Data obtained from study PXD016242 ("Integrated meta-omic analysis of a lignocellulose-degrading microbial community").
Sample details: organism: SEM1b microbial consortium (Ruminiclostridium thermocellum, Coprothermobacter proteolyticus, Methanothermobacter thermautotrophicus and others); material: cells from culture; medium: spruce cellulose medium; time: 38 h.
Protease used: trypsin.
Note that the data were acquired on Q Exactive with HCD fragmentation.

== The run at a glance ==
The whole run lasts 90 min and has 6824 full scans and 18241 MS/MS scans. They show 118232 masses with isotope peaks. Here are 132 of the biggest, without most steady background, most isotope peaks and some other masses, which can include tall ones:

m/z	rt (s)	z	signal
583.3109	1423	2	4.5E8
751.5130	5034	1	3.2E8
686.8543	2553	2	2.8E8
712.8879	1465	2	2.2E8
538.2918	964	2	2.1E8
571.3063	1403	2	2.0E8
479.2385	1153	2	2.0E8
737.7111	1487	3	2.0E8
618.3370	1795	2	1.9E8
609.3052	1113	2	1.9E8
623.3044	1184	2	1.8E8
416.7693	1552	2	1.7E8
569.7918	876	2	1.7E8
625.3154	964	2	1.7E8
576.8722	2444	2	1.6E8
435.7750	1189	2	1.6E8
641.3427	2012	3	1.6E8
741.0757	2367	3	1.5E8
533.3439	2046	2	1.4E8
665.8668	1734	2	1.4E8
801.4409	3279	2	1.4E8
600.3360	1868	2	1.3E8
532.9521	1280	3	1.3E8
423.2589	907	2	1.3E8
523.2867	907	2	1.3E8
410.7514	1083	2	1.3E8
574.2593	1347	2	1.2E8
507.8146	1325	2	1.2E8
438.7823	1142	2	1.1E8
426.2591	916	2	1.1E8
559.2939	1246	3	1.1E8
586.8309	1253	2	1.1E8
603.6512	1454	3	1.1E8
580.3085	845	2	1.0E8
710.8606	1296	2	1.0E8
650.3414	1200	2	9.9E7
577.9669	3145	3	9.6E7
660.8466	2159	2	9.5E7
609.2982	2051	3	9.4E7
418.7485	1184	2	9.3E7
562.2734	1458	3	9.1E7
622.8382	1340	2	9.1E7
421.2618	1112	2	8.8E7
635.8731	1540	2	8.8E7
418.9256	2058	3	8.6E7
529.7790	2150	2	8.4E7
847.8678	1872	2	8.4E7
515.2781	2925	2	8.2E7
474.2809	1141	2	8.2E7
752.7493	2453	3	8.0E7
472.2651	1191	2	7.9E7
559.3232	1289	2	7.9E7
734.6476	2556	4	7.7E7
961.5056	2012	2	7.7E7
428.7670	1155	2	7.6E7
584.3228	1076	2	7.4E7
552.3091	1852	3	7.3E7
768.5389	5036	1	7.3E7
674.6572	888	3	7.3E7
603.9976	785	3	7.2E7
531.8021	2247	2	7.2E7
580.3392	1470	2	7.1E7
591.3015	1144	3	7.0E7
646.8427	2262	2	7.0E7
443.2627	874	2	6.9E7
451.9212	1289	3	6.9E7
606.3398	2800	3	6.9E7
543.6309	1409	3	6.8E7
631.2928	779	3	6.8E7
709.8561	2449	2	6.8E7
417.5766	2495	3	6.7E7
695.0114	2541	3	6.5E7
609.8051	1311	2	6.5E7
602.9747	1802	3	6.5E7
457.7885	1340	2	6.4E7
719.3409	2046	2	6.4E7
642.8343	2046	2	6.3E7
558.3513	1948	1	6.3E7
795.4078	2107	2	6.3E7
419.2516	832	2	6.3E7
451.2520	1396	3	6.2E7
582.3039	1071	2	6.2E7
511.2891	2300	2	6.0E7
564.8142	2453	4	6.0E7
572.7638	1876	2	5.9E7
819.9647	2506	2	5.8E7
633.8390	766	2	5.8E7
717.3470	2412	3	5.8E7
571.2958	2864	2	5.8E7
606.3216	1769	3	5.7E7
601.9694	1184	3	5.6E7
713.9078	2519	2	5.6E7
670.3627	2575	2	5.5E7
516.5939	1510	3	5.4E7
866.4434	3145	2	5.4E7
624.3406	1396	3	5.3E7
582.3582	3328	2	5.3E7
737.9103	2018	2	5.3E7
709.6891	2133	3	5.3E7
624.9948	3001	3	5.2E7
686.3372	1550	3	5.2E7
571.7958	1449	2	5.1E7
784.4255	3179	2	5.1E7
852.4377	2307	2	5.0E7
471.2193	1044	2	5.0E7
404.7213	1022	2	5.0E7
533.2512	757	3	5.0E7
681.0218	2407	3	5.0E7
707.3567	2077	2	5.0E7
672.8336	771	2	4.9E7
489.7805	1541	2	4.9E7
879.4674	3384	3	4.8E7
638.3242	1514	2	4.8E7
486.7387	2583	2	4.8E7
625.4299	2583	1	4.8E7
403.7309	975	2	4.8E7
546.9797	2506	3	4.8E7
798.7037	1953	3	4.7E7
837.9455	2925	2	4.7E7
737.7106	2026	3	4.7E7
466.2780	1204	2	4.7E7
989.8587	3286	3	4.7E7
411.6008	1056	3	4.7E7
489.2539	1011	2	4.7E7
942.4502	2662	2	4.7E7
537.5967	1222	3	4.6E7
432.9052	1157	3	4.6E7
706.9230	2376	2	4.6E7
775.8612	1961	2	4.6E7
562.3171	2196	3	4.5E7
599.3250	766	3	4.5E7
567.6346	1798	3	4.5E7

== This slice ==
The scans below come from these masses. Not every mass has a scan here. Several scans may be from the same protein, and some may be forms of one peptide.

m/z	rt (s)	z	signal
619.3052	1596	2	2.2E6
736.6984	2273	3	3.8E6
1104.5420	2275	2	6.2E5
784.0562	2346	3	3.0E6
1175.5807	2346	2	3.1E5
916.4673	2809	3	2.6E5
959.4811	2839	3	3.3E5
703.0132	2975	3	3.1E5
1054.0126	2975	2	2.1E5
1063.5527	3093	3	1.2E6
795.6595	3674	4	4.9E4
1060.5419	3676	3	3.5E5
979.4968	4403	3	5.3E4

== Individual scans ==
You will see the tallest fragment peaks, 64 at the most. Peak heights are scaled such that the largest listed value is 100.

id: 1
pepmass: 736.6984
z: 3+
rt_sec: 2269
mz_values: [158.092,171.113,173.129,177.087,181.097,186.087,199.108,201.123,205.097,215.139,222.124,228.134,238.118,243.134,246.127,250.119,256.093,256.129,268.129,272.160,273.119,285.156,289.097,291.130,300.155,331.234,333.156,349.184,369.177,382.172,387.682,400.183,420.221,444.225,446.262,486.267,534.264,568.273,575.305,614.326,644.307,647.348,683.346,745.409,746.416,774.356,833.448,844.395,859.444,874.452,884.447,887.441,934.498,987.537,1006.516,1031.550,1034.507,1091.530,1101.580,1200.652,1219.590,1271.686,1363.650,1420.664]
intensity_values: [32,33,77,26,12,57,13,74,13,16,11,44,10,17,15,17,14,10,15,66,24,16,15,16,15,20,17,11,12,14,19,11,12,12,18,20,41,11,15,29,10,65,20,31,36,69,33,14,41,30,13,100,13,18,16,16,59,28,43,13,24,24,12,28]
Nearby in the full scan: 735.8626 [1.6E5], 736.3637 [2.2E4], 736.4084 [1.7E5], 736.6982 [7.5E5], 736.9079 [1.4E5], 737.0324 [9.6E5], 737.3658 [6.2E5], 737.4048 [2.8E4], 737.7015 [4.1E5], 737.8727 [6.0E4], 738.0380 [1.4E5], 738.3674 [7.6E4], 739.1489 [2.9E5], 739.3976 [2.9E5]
Possible sequences:
  SRLEGAC[Carbamidomethyl]IFGQSGGPTSVINAS | 99%
Interpreted peaks: 177.09 y2 +AS, 291.13 y3 +N, 486.27 b4, 614.33 b6 +GA, 774.36 b7 +C[Carbamidomethyl], 387.68 b7++, 887.44 b8 +I, 444.23 b8++, 1034.51 b9 +F, 1091.53 b10 +G, 1219.59 b11 +Q, 1363.65 b13 +SG, 1420.66 b14 +G, 273.12 y3-H2O, 884.45 y10-H2O, 844.40 b17-H2O++, 859.44 a8, 1006.52 a9, 238.12 int. GPT-H2O, 256.13 int. GPT, 289.10 int. GAC[Carbamidomethyl], 300.16 int. LEG, 333.16 int. FGQ

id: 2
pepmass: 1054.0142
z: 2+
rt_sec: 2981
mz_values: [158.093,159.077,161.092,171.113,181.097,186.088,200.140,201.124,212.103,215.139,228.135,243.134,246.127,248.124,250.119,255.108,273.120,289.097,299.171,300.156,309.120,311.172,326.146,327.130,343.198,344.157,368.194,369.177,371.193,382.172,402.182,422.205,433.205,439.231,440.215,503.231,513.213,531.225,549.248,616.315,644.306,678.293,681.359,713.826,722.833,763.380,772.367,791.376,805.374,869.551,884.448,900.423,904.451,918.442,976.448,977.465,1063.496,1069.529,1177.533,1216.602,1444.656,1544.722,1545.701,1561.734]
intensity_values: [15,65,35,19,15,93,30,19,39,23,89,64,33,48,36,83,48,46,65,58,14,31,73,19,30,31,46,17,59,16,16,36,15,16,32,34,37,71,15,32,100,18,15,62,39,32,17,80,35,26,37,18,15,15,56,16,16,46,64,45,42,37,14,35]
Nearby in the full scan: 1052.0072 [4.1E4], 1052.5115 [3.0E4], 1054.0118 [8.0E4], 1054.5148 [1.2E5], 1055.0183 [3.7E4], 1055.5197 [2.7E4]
Possible sequences:
  LEGAC[Carbamidomethyl]IFGQSGGPTSVINASAA | 99%
Interpreted peaks: 161.09 y2 +AA, 248.12 y3 +S, 433.21 y5 +NA, 243.13 b2 +LE, 300.16 b3 +G, 371.19 b4 +A, 531.23 b5 +C[Carbamidomethyl], 644.31 b6 +I, 791.38 b7 +F, 976.45 b9 +GQ, 1063.50 b10 +S, 1177.53 b12 +GG, 1561.73 b16, 513.21 b5-H2O, 1444.66 b15-H2O, 215.14 a2, 343.20 a4, 503.23 a5, 616.32 a6, 763.38 a7, 212.10 int. GGP, 255.11 int. GQS-H2O, 273.12 int. GQS, 289.10 int. GAC[Carbamidomethyl], 299.17 int. INA, 344.16 int. NASA, 402.18 int. GAC[Carbamidomethyl]I

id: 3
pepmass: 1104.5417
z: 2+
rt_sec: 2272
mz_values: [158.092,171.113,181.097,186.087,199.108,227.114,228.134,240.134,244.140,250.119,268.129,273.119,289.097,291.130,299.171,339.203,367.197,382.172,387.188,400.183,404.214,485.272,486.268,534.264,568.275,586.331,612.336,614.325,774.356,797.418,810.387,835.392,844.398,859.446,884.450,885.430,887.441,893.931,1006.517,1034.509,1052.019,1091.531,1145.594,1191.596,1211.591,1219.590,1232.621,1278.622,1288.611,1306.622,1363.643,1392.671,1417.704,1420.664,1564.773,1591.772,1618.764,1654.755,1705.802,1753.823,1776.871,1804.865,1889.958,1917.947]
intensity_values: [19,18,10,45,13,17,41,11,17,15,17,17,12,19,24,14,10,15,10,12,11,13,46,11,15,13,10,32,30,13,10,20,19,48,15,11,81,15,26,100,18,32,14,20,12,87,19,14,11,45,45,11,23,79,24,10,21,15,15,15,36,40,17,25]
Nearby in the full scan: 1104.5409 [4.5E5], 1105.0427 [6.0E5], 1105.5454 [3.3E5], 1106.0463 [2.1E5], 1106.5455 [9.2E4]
Same neutral mass as scan 1, at another charge and at about the same time. Shared peaks include scan 1's b7, b8, b9, b10, b11, b13, b14 and y3.
Possible sequences:
  SRLEGAC[Carbamidomethyl]IFGQSGGPTSVINAS | 99%
Interpreted peaks: 291.13 y3 +NAS, 404.21 y4 +I, 244.14 b2 +SR, 486.27 b4 +LE, 614.33 b6 +GA, 774.36 b7 +C[Carbamidomethyl], 887.44 b8 +I, 1034.51 b9 +F, 1091.53 b10 +G, 1219.59 b11 +Q, 1306.62 b12 +S, 1363.64 b13 +G, 1420.66 b14 +G, 1618.76 b16 +PT, 1705.80 b17 +S, 1804.87 b18 +V, 1917.95 b19 +I, 1052.02 b21++ +NA, 273.12 y3-H2O, 387.19 y4-NH3, 485.27 y5-H2O, 884.45 y10-H2O, 885.43 y10-NH3, 1417.70 y15-NH3, 227.11 b2-NH3, 1288.61 b12-H2O, 844.40 b17-H2O++, 893.93 b18-H2O++, 586.33 a6, 859.45 a8, 1006.52 a9, 1191.60 a11, 1278.62 a12, 1392.67 a14, 1776.87 a18, 1889.96 a19, 158.09 int. GQ-CO, 171.11 int. PT-CO, 181.10 int. PT-H2O, 186.09 int. GQ, 199.11 int. PT, 228.13 int. IN, 289.10 int. GAC[Carbamidomethyl], 299.17 int. INA, 612.34 int. PTSVIN

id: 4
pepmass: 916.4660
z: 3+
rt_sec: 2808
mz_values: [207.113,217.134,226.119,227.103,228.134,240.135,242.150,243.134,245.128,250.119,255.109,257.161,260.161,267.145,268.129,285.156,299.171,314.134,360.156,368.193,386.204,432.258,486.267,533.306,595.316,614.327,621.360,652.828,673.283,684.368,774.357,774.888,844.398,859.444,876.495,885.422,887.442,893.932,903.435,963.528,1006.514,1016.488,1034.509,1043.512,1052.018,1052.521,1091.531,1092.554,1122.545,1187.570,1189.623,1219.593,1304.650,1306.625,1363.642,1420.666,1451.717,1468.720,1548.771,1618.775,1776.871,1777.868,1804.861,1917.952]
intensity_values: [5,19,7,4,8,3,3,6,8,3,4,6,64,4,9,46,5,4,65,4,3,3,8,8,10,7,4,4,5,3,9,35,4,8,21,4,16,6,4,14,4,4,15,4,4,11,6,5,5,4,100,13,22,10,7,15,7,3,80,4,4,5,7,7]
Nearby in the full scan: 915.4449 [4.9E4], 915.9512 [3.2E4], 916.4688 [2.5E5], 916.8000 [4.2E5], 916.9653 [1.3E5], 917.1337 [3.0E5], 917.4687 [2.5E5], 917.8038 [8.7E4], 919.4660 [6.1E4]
Compared with scan 1, this peptide measures about 539.30 Da heavier. The peaks in common include scan 1's b6, b7, b8, b9, b10, b11, b13 and b14.
Possible sequences:
  SRLEGAC[Carbamidomethyl]IFGQSGGPTSVINASAAGVIQ | 99%
Interpreted peaks: 260.16 y2 +IQ, 486.27 b4, 614.33 b6 +GA, 774.36 b7 +C[Carbamidomethyl], 887.44 b8 +I, 1034.51 b9 +F, 1091.53 b10 +G, 1219.59 b11 +Q, 1306.63 b12 +S, 1363.64 b13 +G, 1420.67 b14 +G, 1618.78 b16 +PT, 1804.86 b18 +SV, 1917.95 b19 +I, 1052.02 b21++ +NA, 242.15 y2-H2O, 243.13 y2-NH3, 844.40 b17-H2O++, 893.93 b18-H2O++, 1043.51 b21-NH3++, 1122.55 b23-NH3++, 859.44 a8, 1006.51 a9, 1776.87 a18, 228.13 int. AGV, 299.17 int. INA, 386.20 int. INAS, 1777.87 a18 isotope

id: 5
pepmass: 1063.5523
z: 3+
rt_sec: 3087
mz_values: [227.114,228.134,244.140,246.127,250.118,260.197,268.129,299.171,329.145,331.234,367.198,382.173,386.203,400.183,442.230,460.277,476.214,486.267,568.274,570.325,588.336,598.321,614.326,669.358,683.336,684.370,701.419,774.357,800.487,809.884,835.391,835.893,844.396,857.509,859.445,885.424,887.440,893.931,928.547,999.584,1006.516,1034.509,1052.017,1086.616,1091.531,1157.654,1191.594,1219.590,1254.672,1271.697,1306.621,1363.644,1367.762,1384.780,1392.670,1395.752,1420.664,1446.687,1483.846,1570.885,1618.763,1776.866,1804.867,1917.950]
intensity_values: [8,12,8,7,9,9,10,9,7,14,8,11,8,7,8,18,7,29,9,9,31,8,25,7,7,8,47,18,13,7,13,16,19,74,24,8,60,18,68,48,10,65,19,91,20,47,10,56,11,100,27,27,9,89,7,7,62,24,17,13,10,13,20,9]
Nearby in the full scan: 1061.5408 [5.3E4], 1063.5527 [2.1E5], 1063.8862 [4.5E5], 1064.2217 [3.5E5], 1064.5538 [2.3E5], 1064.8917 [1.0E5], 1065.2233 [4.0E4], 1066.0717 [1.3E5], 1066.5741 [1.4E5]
Against scan 4, the neutral mass is about 441.26 Da heavier. Shared peaks include that scan's b11, b12, b13, b14, b16, b18, b19 and b21++. Moved by the same mass: scan 4's y2 to 701.42 (y6 here).
Possible sequences:
  SRLEGAC[Carbamidomethyl]IFGQSGGPTSVINASAAGVIQEALK | 99%
Interpreted peaks: 260.20 y2 +LK, 331.23 y3 +A, 460.28 y4 +E, 588.34 y5 +Q, 701.42 y6 +I, 800.49 y7 +V, 857.51 y8 +G, 928.55 y9 +A, 999.58 y10 +A, 1086.62 y11 +S, 1157.65 y12 +A, 1271.70 y13 +N, 1384.78 y14 +I, 1483.85 y15 +V, 1570.89 y16 +S, 244.14 b2 +SR, 486.27 b4 +LE, 614.33 b6 +GA, 774.36 b7 +C[Carbamidomethyl], 887.44 b8 +I, 1034.51 b9 +F, 1091.53 b10 +G, 1219.59 b11 +Q, 1306.62 b12 +S, 1363.64 b13 +G, 1420.66 b14 +G, 1618.76 b16 +PT, 809.88 b16++, 1804.87 b18 +SV, 1917.95 b19 +I, 1052.02 b21++ +NA, 570.33 y5-H2O, 1254.67 y13-NH3, 1367.76 y14-NH3, 227.11 b2-NH3, 844.40 b17-H2O++, 893.93 b18-H2O++, 859.45 a8, 1006.52 a9, 1191.59 a11, 1392.67 a14, 1776.87 a18, 228.13 int. IN, 299.17 int. INA, 329.15 int. QEA, 386.20 int. INAS, 442.23 int. IQEA

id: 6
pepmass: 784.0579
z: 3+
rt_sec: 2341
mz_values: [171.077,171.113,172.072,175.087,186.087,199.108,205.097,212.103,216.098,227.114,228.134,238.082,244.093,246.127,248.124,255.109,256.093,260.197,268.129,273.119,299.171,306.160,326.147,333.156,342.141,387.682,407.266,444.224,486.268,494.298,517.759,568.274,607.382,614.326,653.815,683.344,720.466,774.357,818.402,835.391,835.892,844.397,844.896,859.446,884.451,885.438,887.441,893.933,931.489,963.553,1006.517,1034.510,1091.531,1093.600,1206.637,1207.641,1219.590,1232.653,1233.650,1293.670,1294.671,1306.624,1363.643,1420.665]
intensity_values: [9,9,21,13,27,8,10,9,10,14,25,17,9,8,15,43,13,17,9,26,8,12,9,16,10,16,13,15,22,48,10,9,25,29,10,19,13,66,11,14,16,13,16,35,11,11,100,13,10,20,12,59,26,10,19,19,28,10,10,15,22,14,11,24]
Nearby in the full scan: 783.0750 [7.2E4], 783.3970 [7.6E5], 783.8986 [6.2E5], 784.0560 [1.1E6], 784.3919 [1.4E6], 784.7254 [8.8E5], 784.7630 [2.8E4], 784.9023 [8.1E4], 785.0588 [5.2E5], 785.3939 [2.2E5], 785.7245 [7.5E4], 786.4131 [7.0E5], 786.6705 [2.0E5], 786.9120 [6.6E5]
Relative to scan 1, this peptide measures about 142.08 Da heavier. Recurring here: that scan's b7++, b8, b8++, b9, b10, b11, b13 and b14.
Possible sequences:
  SRLEGAC[Carbamidomethyl]IFGQSGGPTSVINASAA | 90%
Interpreted peaks: 248.12 y3 +SAA, 486.27 b4, 614.33 b6 +GA, 774.36 b7 +C[Carbamidomethyl], 387.68 b7++, 887.44 b8 +I, 444.22 b8++, 1034.51 b9 +F, 517.76 b9++, 1091.53 b10 +G, 1219.59 b11 +Q, 1306.62 b12 +S, 653.82 b12++, 1363.64 b13 +G, 1420.67 b14 +G, 227.11 b2-NH3, 844.40 b17-H2O++, 844.90 b17-NH3++, 893.93 b18-H2O++, 859.45 a8, 1006.52 a9, 171.11 int. PT-CO, 186.09 int. GQ, 199.11 int. PT, 205.10 int. FG, 212.10 int. GGP, 216.10 int. QS, 228.13 int. IN, 255.11 int. GQS-H2O, 273.12 int. GQS, 299.17 int. INA, 333.16 int. FGQ

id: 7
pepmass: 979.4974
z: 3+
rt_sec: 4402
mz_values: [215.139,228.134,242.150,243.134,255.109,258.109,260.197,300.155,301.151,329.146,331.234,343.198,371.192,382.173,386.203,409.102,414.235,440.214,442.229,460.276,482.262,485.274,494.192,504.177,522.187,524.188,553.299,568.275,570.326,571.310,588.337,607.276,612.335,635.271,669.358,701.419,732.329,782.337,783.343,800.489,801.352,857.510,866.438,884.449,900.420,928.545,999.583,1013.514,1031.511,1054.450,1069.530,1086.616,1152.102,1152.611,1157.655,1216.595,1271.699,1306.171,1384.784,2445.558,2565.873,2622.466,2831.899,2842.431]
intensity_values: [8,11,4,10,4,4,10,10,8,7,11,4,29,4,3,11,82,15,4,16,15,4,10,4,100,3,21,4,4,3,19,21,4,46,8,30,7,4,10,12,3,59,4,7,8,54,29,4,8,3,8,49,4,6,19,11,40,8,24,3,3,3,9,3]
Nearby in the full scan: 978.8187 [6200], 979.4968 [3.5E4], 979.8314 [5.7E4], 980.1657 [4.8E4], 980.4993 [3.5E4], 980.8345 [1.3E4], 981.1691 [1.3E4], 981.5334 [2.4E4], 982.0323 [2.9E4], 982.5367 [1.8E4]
Compared with scan 5, this peptide measures about 252.16 Da lighter. Recurring here: that scan's y7, y8, y9, y10, y11, y12, y13 and y14. Shifted by that mass: that scan's b7 to 522.19 (b5 here), b8 to 635.27 (b6 here), b9 to 782.34 (b7 here), b12 to 1054.45 (b10 here).
Possible sequences:
  LEGAC[Trioxidation]IFGQSGGPTSVINASAAGVIQEALK | 90%
Interpreted peaks: 260.20 y2 +LK, 331.23 y3 +A, 460.28 y4 +E, 588.34 y5 +Q, 701.42 y6 +I, 800.49 y7 +V, 857.51 y8 +G, 928.55 y9 +A, 999.58 y10 +A, 1086.62 y11 +S, 1157.66 y12 +A, 1271.70 y13 +N, 1384.78 y14 +I, 243.13 b2 +LE, 300.16 b3 +G, 371.19 b4 +A, 522.19 b5 +C[Trioxidation], 635.27 b6 +I, 782.34 b7 +F, 1054.45 b10 +GQS, 570.33 y5-H2O, 571.31 y5-NH3, 504.18 b5-H2O, 215.14 a2, 343.20 a4, 494.19 a5, 607.28 a6, 228.13 int. IN, 242.15 int. IQ, 258.11 int. QE, 301.15 int. ASAA, 329.15 int. QEA, 386.20 int. INAS, 409.10 int. EGAC[Trioxidation], 414.24 int. SVIN, 442.23 int. IQEA, 612.34 int. PTSVIN

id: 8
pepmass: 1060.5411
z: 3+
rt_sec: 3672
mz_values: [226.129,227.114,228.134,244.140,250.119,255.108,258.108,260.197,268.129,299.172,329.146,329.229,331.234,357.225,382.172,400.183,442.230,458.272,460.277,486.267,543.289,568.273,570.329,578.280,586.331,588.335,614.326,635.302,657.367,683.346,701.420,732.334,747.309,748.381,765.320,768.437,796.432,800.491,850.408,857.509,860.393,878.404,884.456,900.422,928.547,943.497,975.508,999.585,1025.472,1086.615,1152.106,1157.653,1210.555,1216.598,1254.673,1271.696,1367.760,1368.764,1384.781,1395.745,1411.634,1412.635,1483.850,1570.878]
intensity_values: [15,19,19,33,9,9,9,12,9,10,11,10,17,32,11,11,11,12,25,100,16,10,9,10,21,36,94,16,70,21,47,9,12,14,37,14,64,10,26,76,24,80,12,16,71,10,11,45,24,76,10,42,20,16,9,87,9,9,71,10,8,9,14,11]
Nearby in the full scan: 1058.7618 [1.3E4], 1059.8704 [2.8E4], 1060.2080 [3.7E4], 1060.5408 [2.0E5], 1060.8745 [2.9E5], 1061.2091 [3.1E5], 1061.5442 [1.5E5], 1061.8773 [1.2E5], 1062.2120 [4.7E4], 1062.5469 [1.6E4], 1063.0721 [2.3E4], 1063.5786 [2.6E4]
Relative to scan 5, the neutral mass is about 9.03 Da lighter. The peaks in common include that scan's y9, y10, y11, y12, y13, y14, y15 and y16. Shifted by that mass: scan 5's b7 to 765.32, b8 to 878.40, b9 to 1025.47, b11 to 1210.56, b14 to 1411.63.
Possible sequences:
  SRLEGAC[Trioxidation]IFGQSGGPTSVINASAAGVIQEALK | 90%
Interpreted peaks: 260.20 y2 +LK, 331.23 y3 +A, 460.28 y4 +E, 588.34 y5 +Q, 701.42 y6 +I, 800.49 y7 +V, 857.51 y8 +G, 928.55 y9 +A, 999.59 y10 +A, 1086.62 y11 +S, 1157.65 y12 +A, 1271.70 y13 +N, 1384.78 y14 +I, 1483.85 y15 +V, 1570.88 y16 +S, 244.14 b2 +SR, 357.23 b3 +L, 486.27 b4 +E, 543.29 b5 +G, 614.33 b6 +A, 765.32 b7 +C[Trioxidation], 878.40 b8 +I, 1025.47 b9 +F, 1210.56 b11 +GQ, 1411.63 b14 +SGG, 570.33 y5-H2O, 1254.67 y13-NH3, 1367.76 y14-NH3, 226.13 b2-H2O, 227.11 b2-NH3, 747.31 b7-H2O, 860.39 b8-H2O, 329.23 a3, 458.27 a4, 586.33 a6, 850.41 a8, 228.13 int. IN, 258.11 int. QE, 299.17 int. INA, 329.15 int. QEA, 442.23 int. IQEA, 1368.76 y14-NH3 isotope, 1412.64 b14 isotope

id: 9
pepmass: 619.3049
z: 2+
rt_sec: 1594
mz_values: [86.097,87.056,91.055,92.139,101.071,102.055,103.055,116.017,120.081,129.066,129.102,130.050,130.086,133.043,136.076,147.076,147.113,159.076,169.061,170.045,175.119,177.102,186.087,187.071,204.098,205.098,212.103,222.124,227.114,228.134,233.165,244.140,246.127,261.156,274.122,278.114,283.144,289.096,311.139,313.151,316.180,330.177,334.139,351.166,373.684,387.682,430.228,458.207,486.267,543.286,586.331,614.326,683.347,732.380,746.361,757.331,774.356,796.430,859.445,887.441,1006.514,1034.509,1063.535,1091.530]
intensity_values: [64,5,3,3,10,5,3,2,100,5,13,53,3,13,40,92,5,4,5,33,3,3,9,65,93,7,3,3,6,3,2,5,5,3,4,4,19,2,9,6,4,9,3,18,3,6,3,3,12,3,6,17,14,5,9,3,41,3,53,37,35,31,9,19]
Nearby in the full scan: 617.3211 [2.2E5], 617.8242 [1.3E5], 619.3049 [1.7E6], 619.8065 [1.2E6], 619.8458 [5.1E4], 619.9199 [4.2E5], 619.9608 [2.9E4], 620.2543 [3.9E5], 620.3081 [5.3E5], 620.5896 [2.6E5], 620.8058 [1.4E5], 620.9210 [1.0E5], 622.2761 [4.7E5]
Against scan 3, this peptide measures about 970.47 Da lighter. Recurring here: scan 3's b2, b4, b6, b7, b8, b9 and b10.
Possible sequences:
  SRLEGAC[Carbamidomethyl]IFGQ | 99%
Interpreted peaks: 147.08 y1 +Q, 204.10 y2 +G, 351.17 y3 +F, 244.14 b2 +SR, 486.27 b4 +LE, 543.29 b5 +G, 614.33 b6 +A, 774.36 b7 +C[Carbamidomethyl], 387.68 b7++, 887.44 b8 +I, 1034.51 b9 +F, 1091.53 b10 +G, 129.07 y1-H2O, 130.05 y1-NH3, 186.09 y2-H2O, 187.07 y2-NH3, 334.14 y3-NH3, 227.11 b2-NH3, 757.33 b7-NH3, 586.33 a6, 746.36 a7, 859.45 a8, 1006.51 a9, 1063.54 a10, 177.10 int. FG-CO, 205.10 int. FG, 246.13 int. C[Carbamidomethyl]I-CO, 274.12 int. C[Carbamidomethyl]I, 289.10 int. GAC[Carbamidomethyl], 86.10 imm(L/I), 101.07 imm(Q), 102.06 imm(E), 120.08 imm(F), 133.04 imm(C(cam))

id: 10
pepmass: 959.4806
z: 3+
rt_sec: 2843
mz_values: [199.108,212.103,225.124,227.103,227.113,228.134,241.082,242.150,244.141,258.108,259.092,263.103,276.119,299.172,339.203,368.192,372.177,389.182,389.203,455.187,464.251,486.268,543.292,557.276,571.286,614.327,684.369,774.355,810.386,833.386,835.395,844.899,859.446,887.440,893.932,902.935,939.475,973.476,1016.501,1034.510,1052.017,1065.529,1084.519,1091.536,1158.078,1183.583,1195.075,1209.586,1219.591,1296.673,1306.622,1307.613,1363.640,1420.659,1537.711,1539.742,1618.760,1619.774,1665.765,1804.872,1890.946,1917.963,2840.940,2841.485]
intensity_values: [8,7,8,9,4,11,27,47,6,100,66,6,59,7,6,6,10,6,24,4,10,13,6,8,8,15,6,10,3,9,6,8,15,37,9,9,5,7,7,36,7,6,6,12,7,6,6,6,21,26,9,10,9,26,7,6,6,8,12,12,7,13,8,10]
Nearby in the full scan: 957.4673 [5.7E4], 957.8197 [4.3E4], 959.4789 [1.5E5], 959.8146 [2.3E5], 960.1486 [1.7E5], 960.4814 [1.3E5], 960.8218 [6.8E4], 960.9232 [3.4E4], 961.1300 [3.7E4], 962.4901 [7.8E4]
Compared with scan 4, the neutral mass is about 129.04 Da heavier. Shared peaks include that scan's b11, b12, b13, b14, b16, b18, b19 and b21++. Shifted by that mass: scan 4's y2 to 389.20 (y3 here).
Possible sequences:
  SRLEGAC[Carbamidomethyl]IFGQSGGPTSVINASAAGVIQE | 99%
Interpreted peaks: 276.12 y2 +QE, 389.20 y3 +I, 244.14 b2 +SR, 486.27 b4 +LE, 543.29 b5 +G, 614.33 b6 +A, 774.36 b7 +C[Carbamidomethyl], 887.44 b8 +I, 1034.51 b9 +F, 1091.54 b10 +G, 1219.59 b11 +Q, 1306.62 b12 +S, 1363.64 b13 +G, 1420.66 b14 +G, 1618.76 b16 +PT, 1804.87 b18 +SV, 902.94 b18++, 1917.96 b19 +I, 1016.50 b20++ +N, 1052.02 b21++ +A, 1195.08 b25++, 258.11 y2-H2O, 259.09 y2-NH3, 372.18 y3-NH3, 227.11 b2-NH3, 844.90 b17-NH3++, 893.93 b18-H2O++, 859.45 a8, 199.11 int. PT, 212.10 int. GGP, 228.13 int. IN, 242.15 int. IQ, 299.17 int. INA, 1619.77 b16 isotope

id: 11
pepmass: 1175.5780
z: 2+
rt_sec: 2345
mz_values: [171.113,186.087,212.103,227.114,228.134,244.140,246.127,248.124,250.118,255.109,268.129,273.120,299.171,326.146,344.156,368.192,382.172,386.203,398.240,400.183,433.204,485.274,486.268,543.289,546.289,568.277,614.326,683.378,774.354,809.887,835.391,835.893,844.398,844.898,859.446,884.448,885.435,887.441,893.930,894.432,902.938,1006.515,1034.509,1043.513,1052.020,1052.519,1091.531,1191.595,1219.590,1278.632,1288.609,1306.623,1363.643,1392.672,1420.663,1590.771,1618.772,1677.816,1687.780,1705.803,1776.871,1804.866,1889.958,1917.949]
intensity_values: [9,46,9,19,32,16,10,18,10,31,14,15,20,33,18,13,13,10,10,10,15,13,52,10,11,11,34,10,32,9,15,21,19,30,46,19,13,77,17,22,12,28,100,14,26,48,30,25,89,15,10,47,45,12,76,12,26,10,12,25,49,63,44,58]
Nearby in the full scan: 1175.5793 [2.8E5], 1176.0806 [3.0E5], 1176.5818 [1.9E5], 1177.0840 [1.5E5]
Same neutral mass as scan 6, in a different charge state and at about the same time. The peaks in common include scan 6's b8, b9, b10, b11, b12, b13, b14 and y3.
Possible sequences:
  SRLEGAC[Carbamidomethyl]IFGQSGGPTSVINASAA | 99%
Interpreted peaks: 248.12 y3 +SAA, 433.20 y5 +NA, 546.29 y6 +I, 244.14 b2 +SR, 486.27 b4 +LE, 543.29 b5 +G, 614.33 b6 +A, 774.35 b7 +C[Carbamidomethyl], 887.44 b8 +I, 1034.51 b9 +F, 1091.53 b10 +G, 1219.59 b11 +Q, 1306.62 b12 +S, 1363.64 b13 +G, 1420.66 b14 +G, 1618.77 b16 +PT, 809.89 b16++, 1705.80 b17 +S, 1804.87 b18 +V, 902.94 b18++, 1917.95 b19 +I, 1052.02 b21++ +NA, 227.11 b2-NH3, 1288.61 b12-H2O, 1687.78 b17-H2O, 844.40 b17-H2O++, 893.93 b18-H2O++, 894.43 b18-NH3++, 1043.51 b21-NH3++, 859.45 a8, 1006.52 a9, 1191.60 a11, 1278.63 a12, 1392.67 a14, 1590.77 a16, 1776.87 a18, 1889.96 a19, 186.09 int. GQ, 212.10 int. GGP, 228.13 int. IN, 255.11 int. GQS-H2O, 273.12 int. GQS, 299.17 int. INA, 344.16 int. NASA, 386.20 int. INAS, 398.24 int. VINA, 844.90 b17-H2O++ isotope, 1052.52 b21++ isotope

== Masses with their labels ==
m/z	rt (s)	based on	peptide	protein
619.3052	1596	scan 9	SRLEGAC[Carbamidomethyl]IFGQ	pfp
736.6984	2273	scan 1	SRLEGAC[Carbamidomethyl]IFGQSGGPTSVINAS	pfp
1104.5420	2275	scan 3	SRLEGAC[Carbamidomethyl]IFGQSGGPTSVINAS	pfp
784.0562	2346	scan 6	SRLEGAC[Carbamidomethyl]IFGQSGGPTSVINASAA	pfp
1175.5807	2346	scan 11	SRLEGAC[Carbamidomethyl]IFGQSGGPTSVINASAA	pfp
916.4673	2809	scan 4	SRLEGAC[Carbamidomethyl]IFGQSGGPTSVINASAAGVIQ	pfp
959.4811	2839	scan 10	SRLEGAC[Carbamidomethyl]IFGQSGGPTSVINASAAGVIQE	pfp
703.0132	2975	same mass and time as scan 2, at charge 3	LEGAC[Carbamidomethyl]IFGQSGGPTSVINASAA	pfp
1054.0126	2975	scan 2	LEGAC[Carbamidomethyl]IFGQSGGPTSVINASAA	pfp
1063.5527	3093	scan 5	SRLEGAC[Carbamidomethyl]IFGQSGGPTSVINASAAGVIQEALK	pfp
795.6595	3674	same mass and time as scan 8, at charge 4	SRLEGAC[Trioxidation]IFGQSGGPTSVINASAAGVIQEALK	pfp
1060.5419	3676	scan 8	SRLEGAC[Trioxidation]IFGQSGGPTSVINASAAGVIQEALK	pfp
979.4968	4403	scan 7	LEGAC[Trioxidation]IFGQSGGPTSVINASAAGVIQEALK	pfp

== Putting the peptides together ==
- Scans 1, 2, 3, 4, 5, 6, 7, 8, 9, 10 and 11: 8 peptides of Pyrophosphate--fructose 6-phosphate 1-phosphotransferase (pfp, A3DCA6, Acetivibrio thermocellus). These scans cover residues 2-33 of its 415 residues.